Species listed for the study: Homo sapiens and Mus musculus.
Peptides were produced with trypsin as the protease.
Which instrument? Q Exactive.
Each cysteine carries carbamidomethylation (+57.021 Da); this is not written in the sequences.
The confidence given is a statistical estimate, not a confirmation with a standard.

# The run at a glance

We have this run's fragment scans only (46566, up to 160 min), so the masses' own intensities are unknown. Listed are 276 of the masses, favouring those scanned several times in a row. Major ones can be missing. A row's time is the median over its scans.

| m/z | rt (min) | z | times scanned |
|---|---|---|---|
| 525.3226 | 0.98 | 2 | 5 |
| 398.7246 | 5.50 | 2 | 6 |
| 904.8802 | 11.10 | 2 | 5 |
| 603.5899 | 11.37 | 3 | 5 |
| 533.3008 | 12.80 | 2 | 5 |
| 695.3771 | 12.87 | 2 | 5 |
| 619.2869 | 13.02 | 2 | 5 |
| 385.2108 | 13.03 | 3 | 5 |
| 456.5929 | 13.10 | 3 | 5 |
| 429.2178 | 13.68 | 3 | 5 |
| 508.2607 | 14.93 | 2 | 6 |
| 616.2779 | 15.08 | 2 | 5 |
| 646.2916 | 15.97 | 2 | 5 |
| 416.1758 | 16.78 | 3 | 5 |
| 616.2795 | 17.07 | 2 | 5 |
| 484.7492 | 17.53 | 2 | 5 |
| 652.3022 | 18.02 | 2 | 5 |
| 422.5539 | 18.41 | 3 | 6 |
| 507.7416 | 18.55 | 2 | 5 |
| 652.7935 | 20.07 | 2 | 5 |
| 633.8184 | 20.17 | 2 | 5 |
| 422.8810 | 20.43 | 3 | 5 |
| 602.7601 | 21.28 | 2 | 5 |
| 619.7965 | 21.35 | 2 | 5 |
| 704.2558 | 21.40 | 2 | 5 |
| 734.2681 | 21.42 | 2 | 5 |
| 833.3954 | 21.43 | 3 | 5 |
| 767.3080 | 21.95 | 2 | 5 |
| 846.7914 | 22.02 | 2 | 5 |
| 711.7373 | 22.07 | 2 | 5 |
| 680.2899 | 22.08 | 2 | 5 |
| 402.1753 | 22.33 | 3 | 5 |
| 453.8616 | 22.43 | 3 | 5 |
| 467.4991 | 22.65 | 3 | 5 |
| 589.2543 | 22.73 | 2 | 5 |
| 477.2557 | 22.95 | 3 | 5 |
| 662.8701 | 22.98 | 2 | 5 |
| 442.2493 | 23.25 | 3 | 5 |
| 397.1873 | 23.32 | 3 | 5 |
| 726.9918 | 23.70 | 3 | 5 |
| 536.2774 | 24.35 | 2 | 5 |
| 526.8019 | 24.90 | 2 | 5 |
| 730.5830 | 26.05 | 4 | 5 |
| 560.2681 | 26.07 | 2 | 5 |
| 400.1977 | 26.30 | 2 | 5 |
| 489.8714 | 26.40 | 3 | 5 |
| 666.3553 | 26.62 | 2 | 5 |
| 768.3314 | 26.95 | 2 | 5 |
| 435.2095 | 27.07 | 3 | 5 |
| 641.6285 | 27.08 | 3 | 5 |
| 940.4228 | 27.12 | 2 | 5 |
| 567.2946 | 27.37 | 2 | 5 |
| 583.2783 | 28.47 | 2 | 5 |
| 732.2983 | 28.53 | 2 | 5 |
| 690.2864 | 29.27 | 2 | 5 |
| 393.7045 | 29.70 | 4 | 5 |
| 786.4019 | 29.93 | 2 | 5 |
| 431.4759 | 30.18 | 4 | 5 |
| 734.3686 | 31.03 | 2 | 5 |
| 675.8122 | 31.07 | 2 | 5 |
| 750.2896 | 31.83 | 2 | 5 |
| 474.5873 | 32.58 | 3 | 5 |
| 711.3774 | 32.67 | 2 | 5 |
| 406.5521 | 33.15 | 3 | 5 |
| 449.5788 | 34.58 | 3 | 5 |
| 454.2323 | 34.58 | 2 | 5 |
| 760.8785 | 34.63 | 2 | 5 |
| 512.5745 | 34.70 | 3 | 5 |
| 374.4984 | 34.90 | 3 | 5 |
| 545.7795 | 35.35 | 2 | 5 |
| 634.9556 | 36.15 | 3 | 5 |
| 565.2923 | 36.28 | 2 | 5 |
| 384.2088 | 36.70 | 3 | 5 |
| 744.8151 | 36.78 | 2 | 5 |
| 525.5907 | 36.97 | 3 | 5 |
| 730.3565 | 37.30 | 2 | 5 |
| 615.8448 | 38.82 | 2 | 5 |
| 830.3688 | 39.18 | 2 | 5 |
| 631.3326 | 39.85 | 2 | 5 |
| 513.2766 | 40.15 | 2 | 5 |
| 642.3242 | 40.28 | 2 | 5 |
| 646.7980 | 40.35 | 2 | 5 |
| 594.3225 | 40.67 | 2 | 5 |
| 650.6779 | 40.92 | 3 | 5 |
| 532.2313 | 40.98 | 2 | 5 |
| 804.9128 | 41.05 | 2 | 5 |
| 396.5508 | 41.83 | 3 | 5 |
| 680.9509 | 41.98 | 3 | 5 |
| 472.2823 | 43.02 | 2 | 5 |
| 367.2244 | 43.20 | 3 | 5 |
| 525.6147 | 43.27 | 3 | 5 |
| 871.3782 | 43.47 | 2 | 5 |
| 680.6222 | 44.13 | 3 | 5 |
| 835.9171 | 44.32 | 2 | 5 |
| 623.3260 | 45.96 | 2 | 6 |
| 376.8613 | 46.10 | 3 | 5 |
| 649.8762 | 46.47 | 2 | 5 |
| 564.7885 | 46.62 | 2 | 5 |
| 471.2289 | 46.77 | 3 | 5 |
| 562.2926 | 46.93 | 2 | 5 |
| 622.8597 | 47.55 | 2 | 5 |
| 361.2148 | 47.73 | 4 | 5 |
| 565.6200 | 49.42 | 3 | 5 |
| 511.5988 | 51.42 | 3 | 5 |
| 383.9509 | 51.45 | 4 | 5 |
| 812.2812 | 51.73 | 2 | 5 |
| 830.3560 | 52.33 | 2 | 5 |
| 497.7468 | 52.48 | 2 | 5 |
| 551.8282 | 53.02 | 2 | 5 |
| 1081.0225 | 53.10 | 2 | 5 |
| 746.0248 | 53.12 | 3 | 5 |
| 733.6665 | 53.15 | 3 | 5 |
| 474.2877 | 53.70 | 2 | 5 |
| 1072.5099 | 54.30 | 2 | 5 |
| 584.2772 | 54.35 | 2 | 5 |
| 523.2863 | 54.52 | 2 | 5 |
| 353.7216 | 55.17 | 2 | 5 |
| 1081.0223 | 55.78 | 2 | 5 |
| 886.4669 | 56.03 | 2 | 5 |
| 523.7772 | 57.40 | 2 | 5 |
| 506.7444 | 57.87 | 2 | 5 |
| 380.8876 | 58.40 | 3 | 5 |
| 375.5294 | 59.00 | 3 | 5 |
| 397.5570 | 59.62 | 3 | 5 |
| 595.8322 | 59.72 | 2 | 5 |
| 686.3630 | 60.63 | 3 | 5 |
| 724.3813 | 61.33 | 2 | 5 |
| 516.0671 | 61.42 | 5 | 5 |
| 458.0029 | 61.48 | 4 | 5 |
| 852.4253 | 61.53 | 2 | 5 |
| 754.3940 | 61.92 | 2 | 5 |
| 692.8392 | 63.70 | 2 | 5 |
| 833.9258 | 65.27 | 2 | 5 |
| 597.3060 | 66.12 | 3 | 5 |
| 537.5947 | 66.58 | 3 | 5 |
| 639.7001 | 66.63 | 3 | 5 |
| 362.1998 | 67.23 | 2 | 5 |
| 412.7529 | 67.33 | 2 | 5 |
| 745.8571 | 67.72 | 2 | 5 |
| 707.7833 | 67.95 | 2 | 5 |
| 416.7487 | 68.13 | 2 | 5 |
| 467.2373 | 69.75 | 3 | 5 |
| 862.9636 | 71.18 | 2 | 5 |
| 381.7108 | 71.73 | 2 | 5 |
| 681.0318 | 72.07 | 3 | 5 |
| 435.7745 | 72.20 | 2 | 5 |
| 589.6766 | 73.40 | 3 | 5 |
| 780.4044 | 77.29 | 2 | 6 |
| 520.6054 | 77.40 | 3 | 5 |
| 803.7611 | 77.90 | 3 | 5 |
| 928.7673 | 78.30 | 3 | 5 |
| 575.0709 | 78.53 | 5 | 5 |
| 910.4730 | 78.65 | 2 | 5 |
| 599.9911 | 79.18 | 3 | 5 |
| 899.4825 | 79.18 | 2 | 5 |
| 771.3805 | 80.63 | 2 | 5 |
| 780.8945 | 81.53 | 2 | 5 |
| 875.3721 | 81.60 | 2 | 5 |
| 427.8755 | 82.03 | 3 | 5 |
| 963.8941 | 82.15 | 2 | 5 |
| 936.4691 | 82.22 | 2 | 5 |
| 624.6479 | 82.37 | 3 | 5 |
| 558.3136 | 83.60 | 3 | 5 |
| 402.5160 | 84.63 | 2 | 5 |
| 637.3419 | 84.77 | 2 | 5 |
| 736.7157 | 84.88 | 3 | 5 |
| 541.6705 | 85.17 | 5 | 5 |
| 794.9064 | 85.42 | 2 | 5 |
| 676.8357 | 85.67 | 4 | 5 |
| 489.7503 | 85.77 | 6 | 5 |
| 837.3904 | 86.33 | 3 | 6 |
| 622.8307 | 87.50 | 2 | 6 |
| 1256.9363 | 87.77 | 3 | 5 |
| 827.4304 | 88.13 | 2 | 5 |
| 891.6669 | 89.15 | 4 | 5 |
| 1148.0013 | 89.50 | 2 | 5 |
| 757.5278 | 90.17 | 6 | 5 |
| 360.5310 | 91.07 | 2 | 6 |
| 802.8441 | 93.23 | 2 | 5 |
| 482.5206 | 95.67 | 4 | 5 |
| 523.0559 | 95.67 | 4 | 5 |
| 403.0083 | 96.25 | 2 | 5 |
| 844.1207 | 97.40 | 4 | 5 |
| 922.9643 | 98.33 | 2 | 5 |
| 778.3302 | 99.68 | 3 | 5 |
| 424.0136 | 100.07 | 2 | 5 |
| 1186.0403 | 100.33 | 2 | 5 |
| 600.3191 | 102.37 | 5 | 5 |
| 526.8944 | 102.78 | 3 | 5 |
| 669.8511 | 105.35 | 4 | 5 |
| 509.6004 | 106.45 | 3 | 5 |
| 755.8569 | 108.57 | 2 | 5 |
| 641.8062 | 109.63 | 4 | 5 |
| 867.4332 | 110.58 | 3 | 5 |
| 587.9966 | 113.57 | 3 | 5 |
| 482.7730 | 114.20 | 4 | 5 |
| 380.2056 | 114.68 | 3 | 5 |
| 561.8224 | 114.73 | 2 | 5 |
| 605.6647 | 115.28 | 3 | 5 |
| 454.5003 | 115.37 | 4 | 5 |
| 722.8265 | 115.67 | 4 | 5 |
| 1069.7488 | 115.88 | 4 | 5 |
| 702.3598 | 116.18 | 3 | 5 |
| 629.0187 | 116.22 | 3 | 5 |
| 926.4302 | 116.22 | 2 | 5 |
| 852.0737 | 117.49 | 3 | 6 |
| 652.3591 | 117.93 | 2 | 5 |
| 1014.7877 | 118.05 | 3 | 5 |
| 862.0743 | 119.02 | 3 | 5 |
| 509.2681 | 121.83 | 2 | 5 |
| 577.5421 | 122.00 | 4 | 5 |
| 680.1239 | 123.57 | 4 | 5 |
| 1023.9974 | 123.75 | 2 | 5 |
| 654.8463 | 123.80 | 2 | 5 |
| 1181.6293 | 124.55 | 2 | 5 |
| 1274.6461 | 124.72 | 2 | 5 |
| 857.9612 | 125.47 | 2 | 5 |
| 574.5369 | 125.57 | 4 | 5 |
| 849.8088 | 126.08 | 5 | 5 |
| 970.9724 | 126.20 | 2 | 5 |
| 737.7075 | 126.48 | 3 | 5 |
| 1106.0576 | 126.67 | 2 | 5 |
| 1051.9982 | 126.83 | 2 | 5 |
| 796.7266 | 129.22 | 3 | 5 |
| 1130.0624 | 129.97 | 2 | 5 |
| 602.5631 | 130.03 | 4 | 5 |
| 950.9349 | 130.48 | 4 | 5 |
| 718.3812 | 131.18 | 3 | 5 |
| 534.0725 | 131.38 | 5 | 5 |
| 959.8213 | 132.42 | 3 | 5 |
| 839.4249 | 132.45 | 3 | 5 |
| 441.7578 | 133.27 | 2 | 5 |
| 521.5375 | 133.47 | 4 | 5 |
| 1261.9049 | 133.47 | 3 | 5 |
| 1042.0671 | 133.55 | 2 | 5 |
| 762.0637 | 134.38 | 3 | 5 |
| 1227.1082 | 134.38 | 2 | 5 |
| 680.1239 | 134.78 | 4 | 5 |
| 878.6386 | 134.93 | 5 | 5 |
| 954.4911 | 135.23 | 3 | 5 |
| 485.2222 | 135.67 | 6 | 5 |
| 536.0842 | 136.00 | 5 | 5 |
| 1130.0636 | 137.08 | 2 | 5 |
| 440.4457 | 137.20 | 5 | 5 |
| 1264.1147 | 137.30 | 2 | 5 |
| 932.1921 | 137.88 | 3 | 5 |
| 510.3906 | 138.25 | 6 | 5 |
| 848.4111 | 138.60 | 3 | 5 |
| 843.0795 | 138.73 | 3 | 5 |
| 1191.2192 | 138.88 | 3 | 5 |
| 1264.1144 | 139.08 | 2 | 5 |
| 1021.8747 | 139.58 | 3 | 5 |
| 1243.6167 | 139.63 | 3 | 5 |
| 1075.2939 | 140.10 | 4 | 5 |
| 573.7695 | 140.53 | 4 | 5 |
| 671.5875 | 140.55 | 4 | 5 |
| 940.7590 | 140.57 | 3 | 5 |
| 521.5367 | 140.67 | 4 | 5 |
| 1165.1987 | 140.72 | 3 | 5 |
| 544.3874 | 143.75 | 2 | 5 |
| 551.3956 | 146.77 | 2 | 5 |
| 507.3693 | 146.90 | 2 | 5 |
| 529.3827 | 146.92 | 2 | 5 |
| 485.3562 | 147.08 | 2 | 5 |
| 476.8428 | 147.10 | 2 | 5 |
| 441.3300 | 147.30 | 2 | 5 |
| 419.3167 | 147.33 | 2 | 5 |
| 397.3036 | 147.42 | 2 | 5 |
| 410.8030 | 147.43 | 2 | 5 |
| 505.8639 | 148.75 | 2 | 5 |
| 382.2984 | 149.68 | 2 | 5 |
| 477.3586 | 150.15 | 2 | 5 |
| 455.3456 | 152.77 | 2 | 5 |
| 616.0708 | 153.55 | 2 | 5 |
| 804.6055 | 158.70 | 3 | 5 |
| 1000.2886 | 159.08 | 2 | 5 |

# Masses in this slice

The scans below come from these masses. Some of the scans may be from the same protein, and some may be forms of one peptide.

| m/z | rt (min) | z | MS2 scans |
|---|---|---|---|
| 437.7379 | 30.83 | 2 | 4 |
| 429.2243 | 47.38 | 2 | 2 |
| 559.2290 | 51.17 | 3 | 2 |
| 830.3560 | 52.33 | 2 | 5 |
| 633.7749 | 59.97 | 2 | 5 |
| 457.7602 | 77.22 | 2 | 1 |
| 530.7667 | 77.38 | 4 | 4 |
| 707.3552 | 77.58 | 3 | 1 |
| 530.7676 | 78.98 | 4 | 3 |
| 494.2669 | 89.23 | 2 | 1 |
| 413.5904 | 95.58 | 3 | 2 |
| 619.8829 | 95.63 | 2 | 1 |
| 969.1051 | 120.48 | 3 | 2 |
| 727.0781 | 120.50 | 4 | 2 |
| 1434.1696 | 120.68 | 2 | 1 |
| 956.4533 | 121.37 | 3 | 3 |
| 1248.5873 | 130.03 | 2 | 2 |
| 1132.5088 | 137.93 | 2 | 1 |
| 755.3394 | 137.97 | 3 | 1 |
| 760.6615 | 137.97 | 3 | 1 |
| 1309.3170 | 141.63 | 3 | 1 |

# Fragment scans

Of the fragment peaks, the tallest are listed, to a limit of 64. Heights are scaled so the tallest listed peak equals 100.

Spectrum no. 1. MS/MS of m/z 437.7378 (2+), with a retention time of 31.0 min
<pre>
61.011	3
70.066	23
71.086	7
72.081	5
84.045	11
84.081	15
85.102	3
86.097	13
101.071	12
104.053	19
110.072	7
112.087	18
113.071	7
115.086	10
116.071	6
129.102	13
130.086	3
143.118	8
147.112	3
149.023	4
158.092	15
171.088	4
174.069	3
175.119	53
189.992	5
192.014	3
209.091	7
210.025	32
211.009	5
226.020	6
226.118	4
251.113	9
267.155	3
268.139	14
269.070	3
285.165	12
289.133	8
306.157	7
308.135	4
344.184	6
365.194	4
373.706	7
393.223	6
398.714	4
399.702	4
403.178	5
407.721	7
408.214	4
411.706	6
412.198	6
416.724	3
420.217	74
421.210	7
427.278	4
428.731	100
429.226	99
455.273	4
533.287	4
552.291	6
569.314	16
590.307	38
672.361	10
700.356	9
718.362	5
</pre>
Call: QRGINMR
Conf.: 99%
Protein: Clustered mitochondria protein homolog (Cluh, Q5SW19, Mus musculus)
Interpreted peaks: Q-NH3 immonium at 84.045 | L/I immonium at 86.097 | a1 at 101.071 | M immonium at 104.053 | R-NH3 immonium at 112.087 | y1-NH3 at 158.092 | y1 at 175.119 | b2-H2O at 267.155 | b2-NH3 at 268.139 | b2 at 285.165 | y2-NH3 at 289.133 | y2 at 306.157 | y6-NH3^2 at 365.194 | y6^2 at 373.706 | y3-NH3 at 403.178 | a4 at 427.278 | p-H2O^2 at 428.731 | p-NH3^2 at 429.226 | b4 at 455.273 | y4 at 533.287 | b5-NH3 at 552.291 | b5 at 569.314 | y5 at 590.307 | a6 at 672.361 | b6 at 700.356

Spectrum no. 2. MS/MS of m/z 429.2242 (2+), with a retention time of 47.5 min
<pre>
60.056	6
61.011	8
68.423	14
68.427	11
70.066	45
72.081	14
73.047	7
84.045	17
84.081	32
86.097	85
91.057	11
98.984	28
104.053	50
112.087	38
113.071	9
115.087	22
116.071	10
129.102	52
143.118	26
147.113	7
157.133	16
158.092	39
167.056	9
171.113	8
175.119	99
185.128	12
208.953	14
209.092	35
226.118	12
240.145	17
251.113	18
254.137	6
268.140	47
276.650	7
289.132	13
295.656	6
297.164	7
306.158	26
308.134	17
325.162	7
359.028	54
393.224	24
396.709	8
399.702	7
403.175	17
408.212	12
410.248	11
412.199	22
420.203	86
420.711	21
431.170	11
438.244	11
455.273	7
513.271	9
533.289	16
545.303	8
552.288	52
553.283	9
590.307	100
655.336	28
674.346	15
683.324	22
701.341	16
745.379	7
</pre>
Against scan 1, the neutral mass is about 17.03 Da lighter. The peaks in common include scan 1's y1, y2, y4 and y5. Shifted by that mass: that scan's b2 to 268.140, b4 to 438.244, b5 to 552.288, b6 to 683.324.
Call: [-17.0265]-QRGINMR
Conf.: 99%
Protein: Clustered mitochondria protein homolog (Cluh, Q5SW19, Mus musculus)
Interpreted peaks: a1 at 84.045 | L/I immonium at 86.097 | M immonium at 104.053 | R-NH3 immonium at 112.087 | int(GI-CO) at 143.118 | y1-NH3 at 158.092 | int(GI) at 171.113 | y1 at 175.119 | a2 at 240.145 | b2-NH3 at 251.113 | b2 at 268.140 | b5^2 at 276.650 | y2-NH3 at 289.132 | y5^2 at 295.656 | a3 at 297.164 | y2 at 306.158 | b3-NH3 at 308.134 | b3 at 325.162 | y3-NH3 at 403.175 | a4 at 410.248 | y3 at 420.203 | p-NH3^2 at 420.711 | b4 at 438.244 | y4 at 533.289 | b5 at 552.288 | y5 at 590.307 | a6 at 655.336 | b6 at 683.324

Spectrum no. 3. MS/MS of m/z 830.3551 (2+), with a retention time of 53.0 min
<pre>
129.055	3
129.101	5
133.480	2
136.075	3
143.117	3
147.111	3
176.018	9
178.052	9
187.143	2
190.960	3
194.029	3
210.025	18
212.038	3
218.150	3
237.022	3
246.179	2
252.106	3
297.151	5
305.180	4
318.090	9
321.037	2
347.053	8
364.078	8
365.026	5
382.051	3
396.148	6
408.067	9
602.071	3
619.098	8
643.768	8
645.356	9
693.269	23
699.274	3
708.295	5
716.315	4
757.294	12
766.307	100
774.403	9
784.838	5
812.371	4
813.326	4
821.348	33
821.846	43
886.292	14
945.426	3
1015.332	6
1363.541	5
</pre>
Call: FPESCQDEVRDQK with a sodium ion in place of a proton (+21.982 Da) (unlocalised)
Conf.: 90%
Protein: Clustered mitochondria protein homolog (Cluh, Q5SW19, Mus musculus)
Interpreted peaks: y1-H2O at 129.101 | y1 at 147.111 | b3 at 396.148 | y5 at 645.356 | b11^2 at 693.269 | y11^2 at 708.295 | b12^2 at 757.294 | y6 at 774.403 | p-H2O^2 at 821.348 | p-H2O^2 isotope at 821.846 | b7 at 886.292 | b8 at 1015.332

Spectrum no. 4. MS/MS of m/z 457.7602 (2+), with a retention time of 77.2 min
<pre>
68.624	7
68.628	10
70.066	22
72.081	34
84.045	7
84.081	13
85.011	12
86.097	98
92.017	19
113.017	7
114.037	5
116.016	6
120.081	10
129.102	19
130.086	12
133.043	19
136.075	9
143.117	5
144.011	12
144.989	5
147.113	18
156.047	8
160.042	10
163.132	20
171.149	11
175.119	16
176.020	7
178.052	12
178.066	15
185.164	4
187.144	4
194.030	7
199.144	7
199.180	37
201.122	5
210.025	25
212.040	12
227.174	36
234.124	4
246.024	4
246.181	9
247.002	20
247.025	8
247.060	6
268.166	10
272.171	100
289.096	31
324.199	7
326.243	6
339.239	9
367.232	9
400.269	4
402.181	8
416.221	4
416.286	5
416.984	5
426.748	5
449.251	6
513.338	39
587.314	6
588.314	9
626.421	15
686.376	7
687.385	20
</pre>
Call: CQIPGLVK
Conf.: 98%
Protein: Clustered mitochondria protein homolog (Cluh, Q5SW19, Mus musculus)
Interpreted peaks: P immonium at 70.066 | V immonium at 72.081 | Q-NH3 immonium at 84.045 | K-NH3 immonium at 84.081 | L/I immonium at 86.097 | y1-H2O at 129.102 | y1-NH3 at 130.086 | a1 at 133.043 | y1 at 147.113 | y2 at 246.181 | int(IPG) at 268.166 | b2 at 289.096 | int(PGLV) at 367.232 | b3 at 402.181 | y4 at 416.286 | p-NH3^2 at 449.251 | y5 at 513.338 | y6 at 626.421

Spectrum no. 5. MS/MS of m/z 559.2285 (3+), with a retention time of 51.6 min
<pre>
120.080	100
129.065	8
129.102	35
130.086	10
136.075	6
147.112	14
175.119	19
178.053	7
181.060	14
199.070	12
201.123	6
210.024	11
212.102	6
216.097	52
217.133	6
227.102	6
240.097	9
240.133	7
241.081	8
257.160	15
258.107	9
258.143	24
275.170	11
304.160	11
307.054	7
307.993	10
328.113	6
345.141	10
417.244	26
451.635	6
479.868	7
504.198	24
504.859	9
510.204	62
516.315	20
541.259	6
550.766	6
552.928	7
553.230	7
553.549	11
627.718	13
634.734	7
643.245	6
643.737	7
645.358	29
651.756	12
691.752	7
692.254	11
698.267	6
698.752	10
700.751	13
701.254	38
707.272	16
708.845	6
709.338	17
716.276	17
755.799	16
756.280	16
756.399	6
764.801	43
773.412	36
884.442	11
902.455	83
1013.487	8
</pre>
Compared with scan 3, the neutral mass is about 15.97 Da heavier. Shared peaks include scan 3's y1. Moved by the same mass, divided by the ion's charge: that scan's b11^2 to 701.254, y11^2 to 716.276.
Call: FPESCQDEVRDQK with a calcium ion in place of two protons (+37.947 Da) (unlocalised)
Conf.: 90%
Protein: Clustered mitochondria protein homolog (Cluh, Q5SW19, Mus musculus)
Interpreted peaks: F immonium at 120.080 | y1-H2O at 129.102 | y1-NH3 at 130.086 | y1 at 147.112 | a2 at 217.133 | y2-H2O at 257.160 | y2-NH3 at 258.143 | y2 at 275.170 | y12^3 at 510.204 | p-NH3^3 at 553.549 | b10-H2O^2 at 634.734 | y10-NH3^2 at 643.245 | b10^2 at 643.737 | y10^2 at 651.756 | b11-H2O^2 at 692.254 | b11^2 at 701.254 | y11-H2O^2 at 707.272 | y11^2 at 716.276 | y12-H2O^2 at 755.799 | b12-H2O^2 at 756.280 | y6-H2O at 756.399 | y12^2 at 764.801

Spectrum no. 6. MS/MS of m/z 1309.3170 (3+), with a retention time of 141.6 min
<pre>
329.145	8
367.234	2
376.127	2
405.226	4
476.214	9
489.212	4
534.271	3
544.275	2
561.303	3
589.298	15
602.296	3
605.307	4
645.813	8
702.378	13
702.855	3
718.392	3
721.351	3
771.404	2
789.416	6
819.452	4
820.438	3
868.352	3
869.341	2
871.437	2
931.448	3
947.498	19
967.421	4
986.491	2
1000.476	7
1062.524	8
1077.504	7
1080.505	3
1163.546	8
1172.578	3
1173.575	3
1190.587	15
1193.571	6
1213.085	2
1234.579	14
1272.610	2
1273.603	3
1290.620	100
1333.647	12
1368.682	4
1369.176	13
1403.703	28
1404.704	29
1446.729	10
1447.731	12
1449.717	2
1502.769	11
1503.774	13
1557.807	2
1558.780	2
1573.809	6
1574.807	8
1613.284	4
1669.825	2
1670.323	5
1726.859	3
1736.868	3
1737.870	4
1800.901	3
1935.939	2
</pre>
Call: DAAAFLLSCQIPGLVKDCTEYAVLPMDGATLAEVMR
Conf.: 99%
Protein: Clustered mitochondria protein homolog (Cluh, Q5SW19, Mus musculus)
Interpreted peaks: b4 at 329.145 | int(PGLV) at 367.234 | int(SCQ) at 376.127 | y3 at 405.226 | b5 at 476.214 | int(LSCQ) at 489.212 | y4 at 534.271 | a6 at 561.303 | b6 at 589.298 | y5 at 605.307 | y12^2 at 645.813 | b7 at 702.378 | y6 at 718.392 | b8-H2O at 771.404 | b8 at 789.416 | y9 at 947.498 | y10 at 1062.524 | b10 at 1077.504 | b11-H2O at 1172.578 | b11-H2O isotope at 1173.575 | b11 at 1190.587 | y11 at 1193.571 | y12-H2O at 1272.610 | y12-NH3 at 1273.603 | y12 at 1290.620 | y25^2 at 1368.682 | y13 at 1403.703 | y13 isotope at 1404.704 | y14 at 1502.769 | y14 isotope at 1503.774 | y15 at 1573.809 | y15 isotope at 1574.807 | y16 at 1736.868 | y16 isotope at 1737.870

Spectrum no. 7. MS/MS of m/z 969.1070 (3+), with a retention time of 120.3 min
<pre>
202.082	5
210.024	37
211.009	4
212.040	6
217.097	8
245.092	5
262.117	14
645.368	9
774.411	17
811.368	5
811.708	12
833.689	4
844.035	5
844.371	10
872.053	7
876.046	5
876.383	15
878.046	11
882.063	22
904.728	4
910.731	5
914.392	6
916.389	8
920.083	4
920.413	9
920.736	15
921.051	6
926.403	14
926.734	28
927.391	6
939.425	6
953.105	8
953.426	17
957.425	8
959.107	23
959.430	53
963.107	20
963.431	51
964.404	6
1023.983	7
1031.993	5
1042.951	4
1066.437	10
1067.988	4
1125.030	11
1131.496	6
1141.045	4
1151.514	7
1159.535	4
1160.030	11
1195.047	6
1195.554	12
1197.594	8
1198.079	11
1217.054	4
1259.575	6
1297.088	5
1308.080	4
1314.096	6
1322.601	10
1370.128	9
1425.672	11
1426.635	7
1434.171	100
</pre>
Call: FNPDIFSPGVRFPESCQDEVRDQK with a potassium ion in place of a proton (+37.956 Da); the site is not settled
Conf.: 40%
Protein: Clustered mitochondria protein homolog (Cluh, Q5SW19, Mus musculus), if the peptide is right
Interpreted peaks: b2-NH3 at 245.092 | b2 at 262.117 | y5 at 645.368 | y6 at 774.411 | y22^3 at 882.063 | y14^2 at 916.389 | y23^3 at 920.083 | y23^3 isotope at 920.413 | y15-NH3^2 at 957.425 | p-H2O^3 at 963.107 | p-NH3^3 at 963.431 | y17^2 at 1042.951 | b18^2 at 1066.437 | y19-NH3^2 at 1151.514 | y9-H2O at 1159.535 | y19^2 at 1160.030 | y22-NH3^2 at 1314.096 | y22^2 at 1322.601

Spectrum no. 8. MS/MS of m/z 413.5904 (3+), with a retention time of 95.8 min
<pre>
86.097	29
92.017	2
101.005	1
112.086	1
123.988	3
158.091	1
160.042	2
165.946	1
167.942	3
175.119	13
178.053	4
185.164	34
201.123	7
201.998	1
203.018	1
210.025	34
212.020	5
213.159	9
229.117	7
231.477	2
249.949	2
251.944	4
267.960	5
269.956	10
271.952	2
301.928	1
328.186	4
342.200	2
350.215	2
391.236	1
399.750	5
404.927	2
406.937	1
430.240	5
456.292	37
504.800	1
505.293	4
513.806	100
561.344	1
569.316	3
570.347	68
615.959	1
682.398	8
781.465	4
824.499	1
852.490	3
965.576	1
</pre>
Call: VLDLVLRSPAR
Conf.: 99%
Protein: Clustered mitochondria protein homolog (Cluh, Q5SW19, Mus musculus)
Interpreted peaks: L/I immonium at 86.097 | R-NH3 immonium at 112.086 | y1-NH3 at 158.091 | y1 at 175.119 | a2 at 185.164 | int(LD-CO) at 201.123 | b2 at 213.159 | int(LD) at 229.117 | b3 at 328.186 | int(LDL) at 342.200 | y6^2 at 350.215 | y7-NH3^2 at 391.236 | y7^2 at 399.750 | y4 at 430.240 | y8^2 at 456.292 | y9-H2O^2 at 504.800 | y9-NH3^2 at 505.293 | y9^2 at 513.806 | y10-H2O^2 at 561.344 | y5-NH3 at 569.316 | y10^2 at 570.347 | y6-NH3 at 682.398 | y7-NH3 at 781.465

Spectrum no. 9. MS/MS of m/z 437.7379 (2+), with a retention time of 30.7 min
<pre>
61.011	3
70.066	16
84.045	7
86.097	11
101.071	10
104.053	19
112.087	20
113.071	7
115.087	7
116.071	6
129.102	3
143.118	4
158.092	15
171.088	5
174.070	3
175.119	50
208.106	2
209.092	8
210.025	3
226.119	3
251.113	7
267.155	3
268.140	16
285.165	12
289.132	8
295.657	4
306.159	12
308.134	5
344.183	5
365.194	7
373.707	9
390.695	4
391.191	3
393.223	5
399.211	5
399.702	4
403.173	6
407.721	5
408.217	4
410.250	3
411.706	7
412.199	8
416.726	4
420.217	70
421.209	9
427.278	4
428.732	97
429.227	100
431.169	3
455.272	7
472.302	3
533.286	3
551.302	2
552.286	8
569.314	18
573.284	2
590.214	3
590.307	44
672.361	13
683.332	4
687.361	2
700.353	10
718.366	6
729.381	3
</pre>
Same precursor as scan 1 and at about the same time. Shared peaks include that scan's b4, b5, b6, y1, y2, y4, y5 and y6^2.
Call: QRGINMR
Conf.: 99%
Protein: Clustered mitochondria protein homolog (Cluh, Q5SW19, Mus musculus)
Interpreted peaks: Q-NH3 immonium at 84.045 | L/I immonium at 86.097 | a1 at 101.071 | M immonium at 104.053 | R-NH3 immonium at 112.087 | y1-NH3 at 158.092 | y1 at 175.119 | b2-H2O at 267.155 | b2-NH3 at 268.140 | b2 at 285.165 | y2-NH3 at 289.132 | y5^2 at 295.657 | y2 at 306.159 | y6-NH3^2 at 365.194 | y6^2 at 373.707 | y3-NH3 at 403.173 | a4 at 427.278 | p-H2O^2 at 428.732 | p-NH3^2 at 429.227 | b4 at 455.272 | y4 at 533.286 | b5-H2O at 551.302 | b5-NH3 at 552.286 | b5 at 569.314 | y5-NH3 at 573.284 | y5 at 590.307 | a6 at 672.361 | b6-NH3 at 683.332 | b6 at 700.353 | y6-NH3 at 729.381

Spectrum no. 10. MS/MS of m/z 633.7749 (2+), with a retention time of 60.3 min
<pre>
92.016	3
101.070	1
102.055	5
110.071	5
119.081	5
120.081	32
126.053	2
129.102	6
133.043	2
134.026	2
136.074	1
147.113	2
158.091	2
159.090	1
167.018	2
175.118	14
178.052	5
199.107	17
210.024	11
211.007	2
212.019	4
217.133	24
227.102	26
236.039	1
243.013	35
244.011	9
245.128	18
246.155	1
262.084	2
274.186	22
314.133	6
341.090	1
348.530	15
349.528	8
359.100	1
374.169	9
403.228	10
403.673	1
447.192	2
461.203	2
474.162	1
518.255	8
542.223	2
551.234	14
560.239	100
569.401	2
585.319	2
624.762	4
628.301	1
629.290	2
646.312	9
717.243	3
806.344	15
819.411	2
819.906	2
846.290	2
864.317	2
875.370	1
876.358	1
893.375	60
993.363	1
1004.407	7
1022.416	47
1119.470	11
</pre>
Call: FPESCQDEVR
Conf.: 99%
Protein: Clustered mitochondria protein homolog (Cluh, Q5SW19, Mus musculus)
Interpreted peaks: Q immonium at 101.070 | E immonium at 102.055 | F immonium at 120.081 | C(cam) immonium at 133.043 | y1-NH3 at 158.091 | y1 at 175.118 | int(PE-CO) at 199.107 | a2 at 217.133 | int(PE) at 227.102 | b2 at 245.128 | y2 at 274.186 | int(PES) at 314.133 | b3 at 374.169 | y3 at 403.228 | y6^2 at 403.673 | y7^2 at 447.192 | b4 at 461.203 | int(PESC) at 474.162 | y4 at 518.255 | y9-H2O^2 at 551.234 | y9^2 at 560.239 | p-H2O^2 at 624.762 | y5-H2O at 628.301 | y5-NH3 at 629.290 | y5 at 646.312 | y6 at 806.344 | b7 at 864.317 | y7-H2O at 875.370 | y7 at 893.375 | b8 at 993.363 | y8-H2O at 1004.407 | y8 at 1022.416 | y9 at 1119.470

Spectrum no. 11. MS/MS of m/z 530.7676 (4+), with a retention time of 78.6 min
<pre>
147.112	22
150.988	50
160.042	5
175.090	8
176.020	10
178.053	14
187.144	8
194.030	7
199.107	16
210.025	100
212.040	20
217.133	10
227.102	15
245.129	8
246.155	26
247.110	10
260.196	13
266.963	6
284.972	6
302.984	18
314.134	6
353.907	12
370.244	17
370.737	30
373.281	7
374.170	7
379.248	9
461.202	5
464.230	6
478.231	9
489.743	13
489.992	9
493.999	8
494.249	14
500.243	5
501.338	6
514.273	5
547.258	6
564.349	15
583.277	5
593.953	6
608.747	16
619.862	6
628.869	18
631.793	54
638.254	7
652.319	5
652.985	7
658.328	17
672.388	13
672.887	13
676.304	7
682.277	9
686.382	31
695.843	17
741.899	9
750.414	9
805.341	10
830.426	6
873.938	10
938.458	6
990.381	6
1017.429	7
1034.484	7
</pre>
Against scan 10, this peptide measures about 853.51 Da heavier. Shared peaks include that scan's b2, b3 and b4. Shifted by that mass, divided by the ion's charge: that scan's y6^2 to 830.426 (y13^2 here), y7^2 to 873.938 (y14^2 here).
Call: FPESCQDEVRDQKQLLK
Conf.: 99%
Protein: Clustered mitochondria protein homolog (Cluh, Q5SW19, Mus musculus)
Interpreted peaks: y1 at 147.112 | y3^2 at 187.144 | a2 at 217.133 | b2 at 245.129 | y2 at 260.196 | int(PES) at 314.134 | int(KQL) at 370.244 | y6-NH3^2 at 370.737 | y3 at 373.281 | b3 at 374.170 | y6^2 at 379.248 | b4 at 461.202 | y16^4 at 493.999 | y16^4 isotope at 494.249 | int(DEVR) at 500.243 | y4 at 501.338 | y9^2 at 564.349 | y10-H2O^2 at 619.862 | y10^2 at 628.869 | y16^3 at 658.328 | b11^2 at 682.277 | y11^2 at 686.382 | y12-NH3^2 at 741.899 | y12^2 at 750.414 | y13^2 at 830.426 | y14^2 at 873.938 | y15^2 at 938.458

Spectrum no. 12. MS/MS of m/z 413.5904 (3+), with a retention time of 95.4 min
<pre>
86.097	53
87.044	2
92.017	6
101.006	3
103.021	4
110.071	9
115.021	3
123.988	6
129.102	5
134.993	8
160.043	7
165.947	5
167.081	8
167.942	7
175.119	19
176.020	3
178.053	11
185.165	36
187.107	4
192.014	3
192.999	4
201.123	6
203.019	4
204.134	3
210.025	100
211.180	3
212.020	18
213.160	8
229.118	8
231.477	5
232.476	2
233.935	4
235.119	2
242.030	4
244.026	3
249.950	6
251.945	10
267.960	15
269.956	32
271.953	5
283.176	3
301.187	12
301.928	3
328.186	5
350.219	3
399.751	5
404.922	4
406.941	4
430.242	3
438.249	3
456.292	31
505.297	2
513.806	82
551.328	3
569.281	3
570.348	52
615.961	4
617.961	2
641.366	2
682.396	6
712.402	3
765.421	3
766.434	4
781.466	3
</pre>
The same precursor as scan 8 and at about the same time. The peaks in common include that scan's b3, y1, y4, y6^2, y7^2, y8^2, y9^2 and y10^2.
Call: VLDLVLRSPAR
Conf.: 99%
Protein: Clustered mitochondria protein homolog (Cluh, Q5SW19, Mus musculus)
Interpreted peaks: L/I immonium at 86.097 | y1 at 175.119 | a2 at 185.165 | int(LD-CO) at 201.123 | b2 at 213.160 | int(LD) at 229.118 | b3 at 328.186 | y6^2 at 350.219 | y7^2 at 399.751 | y4 at 430.242 | y8^2 at 456.292 | y9-NH3^2 at 505.297 | y9^2 at 513.806 | y10^2 at 570.348 | y6-NH3 at 682.396 | y7-NH3 at 781.466

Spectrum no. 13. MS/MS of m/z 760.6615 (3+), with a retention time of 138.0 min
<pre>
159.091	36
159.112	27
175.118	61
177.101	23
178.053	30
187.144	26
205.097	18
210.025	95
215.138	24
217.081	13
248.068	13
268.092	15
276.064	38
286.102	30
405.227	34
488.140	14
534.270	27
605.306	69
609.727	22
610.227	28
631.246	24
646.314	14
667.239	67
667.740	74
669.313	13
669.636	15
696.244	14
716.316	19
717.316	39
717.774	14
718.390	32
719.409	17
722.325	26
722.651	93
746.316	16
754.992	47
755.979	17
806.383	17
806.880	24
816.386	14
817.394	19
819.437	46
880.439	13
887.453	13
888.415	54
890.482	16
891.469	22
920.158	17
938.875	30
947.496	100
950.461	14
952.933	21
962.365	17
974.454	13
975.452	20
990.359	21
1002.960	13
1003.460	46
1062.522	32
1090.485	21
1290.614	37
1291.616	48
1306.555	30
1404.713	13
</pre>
Compared with scan 6, the neutral mass is about 1645.97 Da lighter. The peaks in common include scan 6's y3, y4, y5, y6, y9, y10 and y12.
Call: DCTEYAVLPMDGATLAEVMR with a calcium ion in place of two protons (+37.947 Da); the site is not settled
Conf.: 90%
Protein: Clustered mitochondria protein homolog (Cluh, Q5SW19, Mus musculus)
Interpreted peaks: y1 at 175.118 | a2 at 248.068 | b2 at 276.064 | y3 at 405.227 | y4 at 534.270 | y5 at 605.306 | y6 at 718.390 | y7 at 819.437 | y8 at 890.482 | y9 at 947.496 | b8 at 990.359 | y18^2 at 1002.960 | y10 at 1062.522 | y12 at 1290.614 | y12 isotope at 1291.616

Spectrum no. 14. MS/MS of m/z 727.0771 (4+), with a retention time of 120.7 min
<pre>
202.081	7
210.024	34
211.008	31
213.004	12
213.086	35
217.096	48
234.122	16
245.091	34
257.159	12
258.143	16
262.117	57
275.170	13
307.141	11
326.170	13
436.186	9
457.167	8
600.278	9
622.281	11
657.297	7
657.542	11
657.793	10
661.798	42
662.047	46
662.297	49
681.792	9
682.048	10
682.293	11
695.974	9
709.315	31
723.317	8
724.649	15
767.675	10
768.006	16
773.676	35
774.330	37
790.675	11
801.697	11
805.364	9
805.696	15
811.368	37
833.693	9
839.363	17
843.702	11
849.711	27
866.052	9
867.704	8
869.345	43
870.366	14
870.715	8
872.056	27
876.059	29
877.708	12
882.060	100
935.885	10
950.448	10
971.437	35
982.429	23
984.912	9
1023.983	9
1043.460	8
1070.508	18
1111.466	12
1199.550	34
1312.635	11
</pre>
Call: FNPDIFSPGVRFPESCQDEVRDQK + a calcium ion in place of two protons (+37.947 Da) (site open)
Conf.: 40%
Protein: Clustered mitochondria protein homolog (Cluh, Q5SW19, Mus musculus), if the peptide is right
Interpreted peaks: a2 at 234.122 | b2-NH3 at 245.091 | y2-H2O at 257.159 | y2-NH3 at 258.143 | b2 at 262.117 | y2 at 275.170 | int(PDI) at 326.170 | b4-NH3 at 457.167 | y22^4 at 661.798 | y22^4 isotope at 662.047 | y22^4 2nd isotope at 662.297 | y18^3 at 724.649 | y19^3 at 773.676 | y20^3 at 811.368 | b21^3 at 839.363 | y21^3 at 849.711 | b22^3 at 877.708 | y22^3 at 882.060

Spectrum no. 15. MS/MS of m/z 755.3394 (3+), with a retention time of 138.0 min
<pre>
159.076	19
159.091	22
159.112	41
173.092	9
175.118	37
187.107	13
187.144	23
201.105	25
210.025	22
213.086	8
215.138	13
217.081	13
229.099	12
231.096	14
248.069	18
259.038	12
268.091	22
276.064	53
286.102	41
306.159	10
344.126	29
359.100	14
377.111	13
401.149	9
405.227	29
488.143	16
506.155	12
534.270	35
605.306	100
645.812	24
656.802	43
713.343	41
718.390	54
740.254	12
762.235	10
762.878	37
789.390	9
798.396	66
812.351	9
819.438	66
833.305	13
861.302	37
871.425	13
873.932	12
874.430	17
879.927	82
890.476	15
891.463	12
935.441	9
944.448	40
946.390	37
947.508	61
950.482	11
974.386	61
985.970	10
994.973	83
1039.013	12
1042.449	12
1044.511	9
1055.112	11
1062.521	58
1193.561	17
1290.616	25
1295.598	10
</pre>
Call: no reliable match

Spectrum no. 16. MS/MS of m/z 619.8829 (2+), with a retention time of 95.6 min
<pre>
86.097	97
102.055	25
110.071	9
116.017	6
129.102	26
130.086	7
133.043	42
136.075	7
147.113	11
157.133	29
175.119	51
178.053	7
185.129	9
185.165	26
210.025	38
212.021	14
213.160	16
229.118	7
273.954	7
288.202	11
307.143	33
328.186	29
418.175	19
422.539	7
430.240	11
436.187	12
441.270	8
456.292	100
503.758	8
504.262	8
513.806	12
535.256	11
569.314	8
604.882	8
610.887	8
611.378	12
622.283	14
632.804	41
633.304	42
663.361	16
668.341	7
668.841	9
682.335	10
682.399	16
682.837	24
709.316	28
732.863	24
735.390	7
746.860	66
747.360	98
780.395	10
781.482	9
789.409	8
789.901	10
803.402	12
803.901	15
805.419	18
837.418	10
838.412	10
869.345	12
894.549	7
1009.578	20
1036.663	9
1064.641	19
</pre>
Same neutral mass as scan 8, at another charge and at about the same time. Recurring here: scan 8's b2, b3, y1, y4, y8^2 and y9^2.
Call: VLDLVLRSPAR
Conf.: 99%
Protein: Clustered mitochondria protein homolog (Cluh, Q5SW19, Mus musculus)
Interpreted peaks: L/I immonium at 86.097 | y1 at 175.119 | a2 at 185.165 | b2 at 213.160 | b3 at 328.186 | y4 at 430.240 | b4 at 441.270 | y8^2 at 456.292 | y9^2 at 513.806 | y5-NH3 at 569.314 | y6-NH3 at 682.399 | y8-NH3 at 894.549 | y9-NH3 at 1009.578 | b10 at 1064.641
Likely interfering peptide: HRVLNDRDEEVELCSSVECK (4+), giving y1 at 147.113 | y2 at 307.143 | y3 at 436.187 | y4 at 535.256 | y5 at 622.283 | y6 at 709.316 | b6 at 735.390 | y7 at 869.345

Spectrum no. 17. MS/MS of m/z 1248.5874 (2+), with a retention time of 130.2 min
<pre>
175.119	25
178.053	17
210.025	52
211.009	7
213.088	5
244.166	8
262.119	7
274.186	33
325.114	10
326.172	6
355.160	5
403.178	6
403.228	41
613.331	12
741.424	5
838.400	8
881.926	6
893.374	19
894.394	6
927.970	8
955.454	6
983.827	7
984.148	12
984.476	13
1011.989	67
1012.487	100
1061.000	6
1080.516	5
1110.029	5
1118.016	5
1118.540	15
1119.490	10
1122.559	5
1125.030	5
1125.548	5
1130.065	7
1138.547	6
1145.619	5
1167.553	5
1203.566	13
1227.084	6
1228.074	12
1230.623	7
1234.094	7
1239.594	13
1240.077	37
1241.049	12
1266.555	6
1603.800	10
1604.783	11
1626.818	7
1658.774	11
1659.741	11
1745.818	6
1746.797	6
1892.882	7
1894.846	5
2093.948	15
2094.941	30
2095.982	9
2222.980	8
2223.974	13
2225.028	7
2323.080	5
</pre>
Relative to scan 10, this peptide measures about 1229.62 Da heavier. Recurring here: that scan's y1, y2, y3, y7 and y9. Shifted by that mass: scan 10's b3 to 1603.800 (b14 here), b7 to 2093.948 (b18 here), b8 to 2222.980 (b19 here).
Call: FNPDIFSPGVRFPESCQDEVR
Conf.: 99%
Protein: Clustered mitochondria protein homolog (Cluh, Q5SW19, Mus musculus)
Interpreted peaks: y1 at 175.119 | int(PD) at 213.088 | b2 at 262.119 | y2 at 274.186 | int(PDI) at 326.172 | y3 at 403.228 | y14^2 at 838.400 | y15^2 at 881.926 | y7 at 893.374 | y16^2 at 955.454 | y17^2 at 1011.989 | y17^2 isotope at 1012.487 | y18-NH3^2 at 1061.000 | y19^2 at 1118.016 | y9 at 1119.490 | b11 at 1230.623 | p-H2O^2 at 1239.594 | p-NH3^2 at 1240.077 | y10 at 1266.555 | b14 at 1603.800 | y14-NH3 at 1658.774 | y15-NH3 at 1745.818 | y16-NH3 at 1892.882 | b18 at 2093.948 | b18 isotope at 2094.941 | b19 at 2222.980 | b19 isotope at 2223.974

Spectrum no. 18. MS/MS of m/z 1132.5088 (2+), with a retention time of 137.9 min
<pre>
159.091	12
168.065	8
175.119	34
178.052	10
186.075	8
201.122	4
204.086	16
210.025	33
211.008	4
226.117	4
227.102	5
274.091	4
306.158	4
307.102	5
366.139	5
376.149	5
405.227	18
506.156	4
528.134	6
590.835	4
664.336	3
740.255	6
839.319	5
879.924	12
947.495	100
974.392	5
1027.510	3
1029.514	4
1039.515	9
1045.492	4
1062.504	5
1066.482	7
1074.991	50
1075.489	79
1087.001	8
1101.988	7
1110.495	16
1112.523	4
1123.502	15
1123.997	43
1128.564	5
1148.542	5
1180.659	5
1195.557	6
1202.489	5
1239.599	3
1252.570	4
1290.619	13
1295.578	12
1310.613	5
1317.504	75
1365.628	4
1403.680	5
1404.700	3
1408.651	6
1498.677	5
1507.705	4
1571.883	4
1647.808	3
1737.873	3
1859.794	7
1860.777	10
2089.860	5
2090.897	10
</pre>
Call: unknown

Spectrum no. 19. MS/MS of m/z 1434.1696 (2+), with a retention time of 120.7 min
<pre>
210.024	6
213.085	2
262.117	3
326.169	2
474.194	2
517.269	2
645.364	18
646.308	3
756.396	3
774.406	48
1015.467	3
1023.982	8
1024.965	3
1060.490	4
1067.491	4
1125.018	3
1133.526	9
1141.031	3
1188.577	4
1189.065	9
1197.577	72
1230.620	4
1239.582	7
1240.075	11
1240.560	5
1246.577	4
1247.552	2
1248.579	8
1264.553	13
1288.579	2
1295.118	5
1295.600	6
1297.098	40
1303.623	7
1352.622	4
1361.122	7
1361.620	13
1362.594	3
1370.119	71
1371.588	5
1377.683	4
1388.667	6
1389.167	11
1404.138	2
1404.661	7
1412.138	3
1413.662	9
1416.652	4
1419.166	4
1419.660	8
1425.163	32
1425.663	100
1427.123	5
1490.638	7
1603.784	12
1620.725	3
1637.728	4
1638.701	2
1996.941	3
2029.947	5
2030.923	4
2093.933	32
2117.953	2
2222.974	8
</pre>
Compared with scan 17, this peptide measures about 371.16 Da heavier. Recurring here: scan 17's b2, b11, b14, b18 and b19. Shifted by that mass: that scan's y2 to 645.364 (y5 here), y3 to 774.406 (y6 here), y7 to 1264.553 (y10 here), y9 to 1490.638 (y12 here), y10 to 1637.728 (y13 here).
Call: FNPDIFSPGVRFPESCQDEVRDQK
Conf.: 99%
Protein: Clustered mitochondria protein homolog (Cluh, Q5SW19, Mus musculus)
Interpreted peaks: int(PD) at 213.085 | b2 at 262.117 | int(PDI) at 326.169 | b4 at 474.194 | y5 at 645.364 | y6-H2O at 756.396 | y6 at 774.406 | y17-NH3^2 at 1015.467 | y17^2 at 1023.982 | y18^2 at 1067.491 | y19^2 at 1141.031 | y20-H2O^2 at 1188.577 | y20-NH3^2 at 1189.065 | y20^2 at 1197.577 | b11 at 1230.620 | b21^2 at 1239.582 | b21^2 isotope at 1240.075 | y21-NH3^2 at 1246.577 | y10 at 1264.553 | b22-NH3^2 at 1288.579 | y22-NH3^2 at 1295.118 | b22^2 at 1297.098 | y22^2 at 1303.623 | b23-NH3^2 at 1352.622 | b23^2 at 1361.122 | b23^2 isotope at 1361.620 | b12 at 1377.683 | p-H2O^2 at 1425.163 | p-NH3^2 at 1425.663 | y12 at 1490.638 | b14 at 1603.784 | y13 at 1637.728 | y17-NH3 at 2029.947 | b18 at 2093.933 | b19 at 2222.974

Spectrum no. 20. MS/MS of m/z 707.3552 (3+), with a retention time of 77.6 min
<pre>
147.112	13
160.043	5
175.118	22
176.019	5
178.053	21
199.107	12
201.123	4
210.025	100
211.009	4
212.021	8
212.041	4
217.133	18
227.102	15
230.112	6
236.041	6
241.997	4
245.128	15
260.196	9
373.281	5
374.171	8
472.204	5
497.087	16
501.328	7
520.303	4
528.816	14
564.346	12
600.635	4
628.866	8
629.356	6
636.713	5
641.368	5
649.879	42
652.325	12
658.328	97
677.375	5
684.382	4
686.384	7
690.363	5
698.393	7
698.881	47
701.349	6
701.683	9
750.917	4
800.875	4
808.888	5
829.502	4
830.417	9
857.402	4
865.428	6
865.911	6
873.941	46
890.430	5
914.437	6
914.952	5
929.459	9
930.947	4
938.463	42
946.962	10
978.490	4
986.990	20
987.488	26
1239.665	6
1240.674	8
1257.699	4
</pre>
Same neutral mass as scan 11, at another charge. The peaks in common include that scan's y3, y9^2, y10^2, y11^2, y13^2, y14^2, y15^2 and y16^3.
Call: FPESCQDEVRDQKQLLK
Conf.: 99%
Protein: Clustered mitochondria protein homolog (Cluh, Q5SW19, Mus musculus)
Interpreted peaks: y1 at 147.112 | a2 at 217.133 | b2 at 245.128 | y2 at 260.196 | y3 at 373.281 | b3 at 374.171 | int(QDEV) at 472.204 | y9^2 at 564.346 | y10^2 at 628.866 | y16^3 at 658.328 | y11-H2O^2 at 677.375 | y11^2 at 686.384 | p-H2O^3 at 701.349 | p-NH3^3 at 701.683 | y13^2 at 830.417 | y14-NH3^2 at 865.428 | y14^2 at 873.941 | y15-H2O^2 at 929.459 | y15^2 at 938.463 | y16^2 at 986.990 | y16^2 isotope at 987.488

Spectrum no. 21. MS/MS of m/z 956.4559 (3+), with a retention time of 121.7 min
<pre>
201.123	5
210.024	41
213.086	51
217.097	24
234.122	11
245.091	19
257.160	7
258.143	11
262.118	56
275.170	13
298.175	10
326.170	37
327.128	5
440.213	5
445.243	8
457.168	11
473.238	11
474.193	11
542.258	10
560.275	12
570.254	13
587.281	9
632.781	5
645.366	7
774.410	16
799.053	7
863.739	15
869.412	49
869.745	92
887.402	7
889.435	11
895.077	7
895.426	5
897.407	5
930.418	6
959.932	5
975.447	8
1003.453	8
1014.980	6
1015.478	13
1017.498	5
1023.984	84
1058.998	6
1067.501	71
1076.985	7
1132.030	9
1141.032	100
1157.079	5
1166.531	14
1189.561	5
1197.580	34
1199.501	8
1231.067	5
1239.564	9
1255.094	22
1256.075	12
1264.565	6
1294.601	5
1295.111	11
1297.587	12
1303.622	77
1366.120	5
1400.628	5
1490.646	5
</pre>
The same neutral mass as scan 19, in a different charge state. The peaks in common include that scan's y6, y10, y12, y17^2, y18^2, y19^2, y20^2 and y22^2.
Call: FNPDIFSPGVRFPESCQDEVRDQK
Conf.: 99%
Protein: Clustered mitochondria protein homolog (Cluh, Q5SW19, Mus musculus)
Interpreted peaks: int(PD) at 213.086 | a2 at 234.122 | b2-NH3 at 245.091 | y2-H2O at 257.160 | y2-NH3 at 258.143 | b2 at 262.118 | y2 at 275.170 | int(PDI) at 326.170 | int(NPD) at 327.128 | int(NPDI) at 440.213 | int(IFSP) at 445.243 | b4-NH3 at 457.168 | int(PDIF) at 473.238 | b4 at 474.193 | b5-NH3 at 570.254 | b5 at 587.281 | y10^2 at 632.781 | y5 at 645.366 | y6 at 774.410 | y22^3 at 869.412 | y22^3 isotope at 869.745 | y7 at 889.435 | y14^2 at 897.407 | b9 at 975.447 | y17-H2O^2 at 1014.980 | y17-NH3^2 at 1015.478 | y8 at 1017.498 | y17^2 at 1023.984 | y18-NH3^2 at 1058.998 | y18^2 at 1067.501 | y19-H2O^2 at 1132.030 | y19^2 at 1141.032 | y20^2 at 1197.580 | b21-NH3^2 at 1231.067 | b21^2 at 1239.564 | y21^2 at 1255.094 | y10 at 1264.565 | y22-H2O^2 at 1294.601 | y22-NH3^2 at 1295.111 | y22^2 at 1303.622 | y12 at 1490.646

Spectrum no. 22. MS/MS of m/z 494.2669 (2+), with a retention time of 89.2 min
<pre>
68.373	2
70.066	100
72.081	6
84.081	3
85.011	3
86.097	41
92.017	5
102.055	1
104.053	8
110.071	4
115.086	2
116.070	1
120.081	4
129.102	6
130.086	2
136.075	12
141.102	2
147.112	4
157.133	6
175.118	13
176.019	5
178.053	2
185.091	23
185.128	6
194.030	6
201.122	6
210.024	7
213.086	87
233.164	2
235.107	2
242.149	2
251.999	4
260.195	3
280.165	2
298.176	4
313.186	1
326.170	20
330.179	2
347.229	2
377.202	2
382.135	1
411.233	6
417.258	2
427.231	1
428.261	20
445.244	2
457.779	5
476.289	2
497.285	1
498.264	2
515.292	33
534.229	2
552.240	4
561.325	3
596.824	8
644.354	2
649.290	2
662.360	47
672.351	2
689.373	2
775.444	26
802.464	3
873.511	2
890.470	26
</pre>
Call: PDIFSPGVR
Conf.: 99%
Protein: Clustered mitochondria protein homolog (Cluh, Q5SW19, Mus musculus)
Interpreted peaks: P immonium at 70.066 | V immonium at 72.081 | L/I immonium at 86.097 | F immonium at 120.081 | y1 at 175.118 | a2 at 185.091 | b2 at 213.086 | int(FS) at 235.107 | a3 at 298.176 | b3 at 326.170 | y4-NH3 at 411.233 | y4 at 428.261 | int(IFSP) at 445.244 | y5-H2O at 497.285 | y5-NH3 at 498.264 | y5 at 515.292 | y6-H2O at 644.354 | y6 at 662.360 | y7 at 775.444 | y8 at 890.470

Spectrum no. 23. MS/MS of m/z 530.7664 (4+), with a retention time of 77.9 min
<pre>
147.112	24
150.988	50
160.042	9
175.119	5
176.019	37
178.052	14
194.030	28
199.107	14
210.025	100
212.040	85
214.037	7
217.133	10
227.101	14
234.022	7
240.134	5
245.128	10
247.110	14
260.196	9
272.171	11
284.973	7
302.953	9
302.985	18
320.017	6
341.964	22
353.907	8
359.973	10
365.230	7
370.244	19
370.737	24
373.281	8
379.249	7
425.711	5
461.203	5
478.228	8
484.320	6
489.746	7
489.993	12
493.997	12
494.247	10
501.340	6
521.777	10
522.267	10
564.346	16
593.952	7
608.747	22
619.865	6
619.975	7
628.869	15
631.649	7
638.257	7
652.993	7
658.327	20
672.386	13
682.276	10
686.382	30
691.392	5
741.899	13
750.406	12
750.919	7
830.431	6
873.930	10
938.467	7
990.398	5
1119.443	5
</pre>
Same precursor as scan 11. Recurring here: scan 11's y10^2, y11^2, y12^2, y13^2, y14^2, y15^2, y16^3 and y16^4.
Call: FPESCQDEVRDQKQLLK
Conf.: 99%
Protein: Clustered mitochondria protein homolog (Cluh, Q5SW19, Mus musculus)
Interpreted peaks: y1 at 147.112 | a2 at 217.133 | b2 at 245.128 | y2 at 260.196 | int(KQL) at 370.244 | y6-NH3^2 at 370.737 | y3 at 373.281 | y6^2 at 379.249 | b4 at 461.203 | y4-NH3 at 484.320 | y16^4 at 493.997 | y16^4 isotope at 494.247 | y4 at 501.340 | y9^2 at 564.346 | y10-H2O^2 at 619.865 | y10^2 at 628.869 | y16^3 at 658.327 | b11^2 at 682.276 | y11^2 at 686.382 | y12-NH3^2 at 741.899 | y12^2 at 750.406 | y13^2 at 830.431 | y14^2 at 873.930 | y15^2 at 938.467

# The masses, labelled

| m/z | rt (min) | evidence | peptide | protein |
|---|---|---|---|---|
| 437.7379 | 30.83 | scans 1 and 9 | QRGINMR | Cluh |
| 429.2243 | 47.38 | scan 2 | [-17.0265]-QRGINMR | Cluh |
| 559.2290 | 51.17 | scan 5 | FPESCQDEVRDQK with a calcium ion in place of two protons (+37.947 Da); the site is not settled | Cluh |
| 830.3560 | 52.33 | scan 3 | FPESCQDEVRDQK plus a sodium ion in place of a proton (+21.982 Da), site not determined | Cluh |
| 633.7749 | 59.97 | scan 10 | FPESCQDEVR | Cluh |
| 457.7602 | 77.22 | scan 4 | CQIPGLVK | Cluh |
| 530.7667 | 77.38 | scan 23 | FPESCQDEVRDQKQLLK | Cluh |
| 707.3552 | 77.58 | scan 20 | FPESCQDEVRDQKQLLK | Cluh |
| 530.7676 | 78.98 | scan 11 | FPESCQDEVRDQKQLLK | Cluh |
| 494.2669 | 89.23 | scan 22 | PDIFSPGVR | Cluh |
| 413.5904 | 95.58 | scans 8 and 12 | VLDLVLRSPAR | Cluh |
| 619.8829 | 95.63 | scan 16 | VLDLVLRSPAR | Cluh |
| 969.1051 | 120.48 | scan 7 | FNPDIFSPGVRFPESCQDEVRDQK and a potassium ion in place of a proton (+37.956 Da), position not fixed by the fragments (only a guess) | Cluh, if the peptide is right |
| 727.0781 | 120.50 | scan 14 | FNPDIFSPGVRFPESCQDEVRDQK plus a calcium ion in place of two protons (+37.947 Da), site not determined (only a guess) | Cluh, if the peptide is right |
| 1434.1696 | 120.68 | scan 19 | FNPDIFSPGVRFPESCQDEVRDQK | Cluh |
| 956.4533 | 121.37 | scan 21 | FNPDIFSPGVRFPESCQDEVRDQK | Cluh |
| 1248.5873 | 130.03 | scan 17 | FNPDIFSPGVRFPESCQDEVR | Cluh |
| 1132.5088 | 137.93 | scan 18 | unknown | - |
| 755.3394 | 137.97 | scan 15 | unknown | - |
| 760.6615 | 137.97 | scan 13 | DCTEYAVLPMDGATLAEVMR with a calcium ion in place of two protons (+37.947 Da); the site is not settled | Cluh |
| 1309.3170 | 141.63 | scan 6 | DAAAFLLSCQIPGLVKDCTEYAVLPMDGATLAEVMR | Cluh |

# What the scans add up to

- Scans 1, 2, 3, 4, 5, 6, 8, 9, 10, 11, 12, 13, 16, 17, 19, 20, 21, 22 and 23: 11 peptides of Clustered mitochondria protein homolog (Cluh, Q5SW19, Mus musculus). These scans cover residues 719-789 and 794-804 of its 1315 residues. Scans 7 and 14 may belong here too.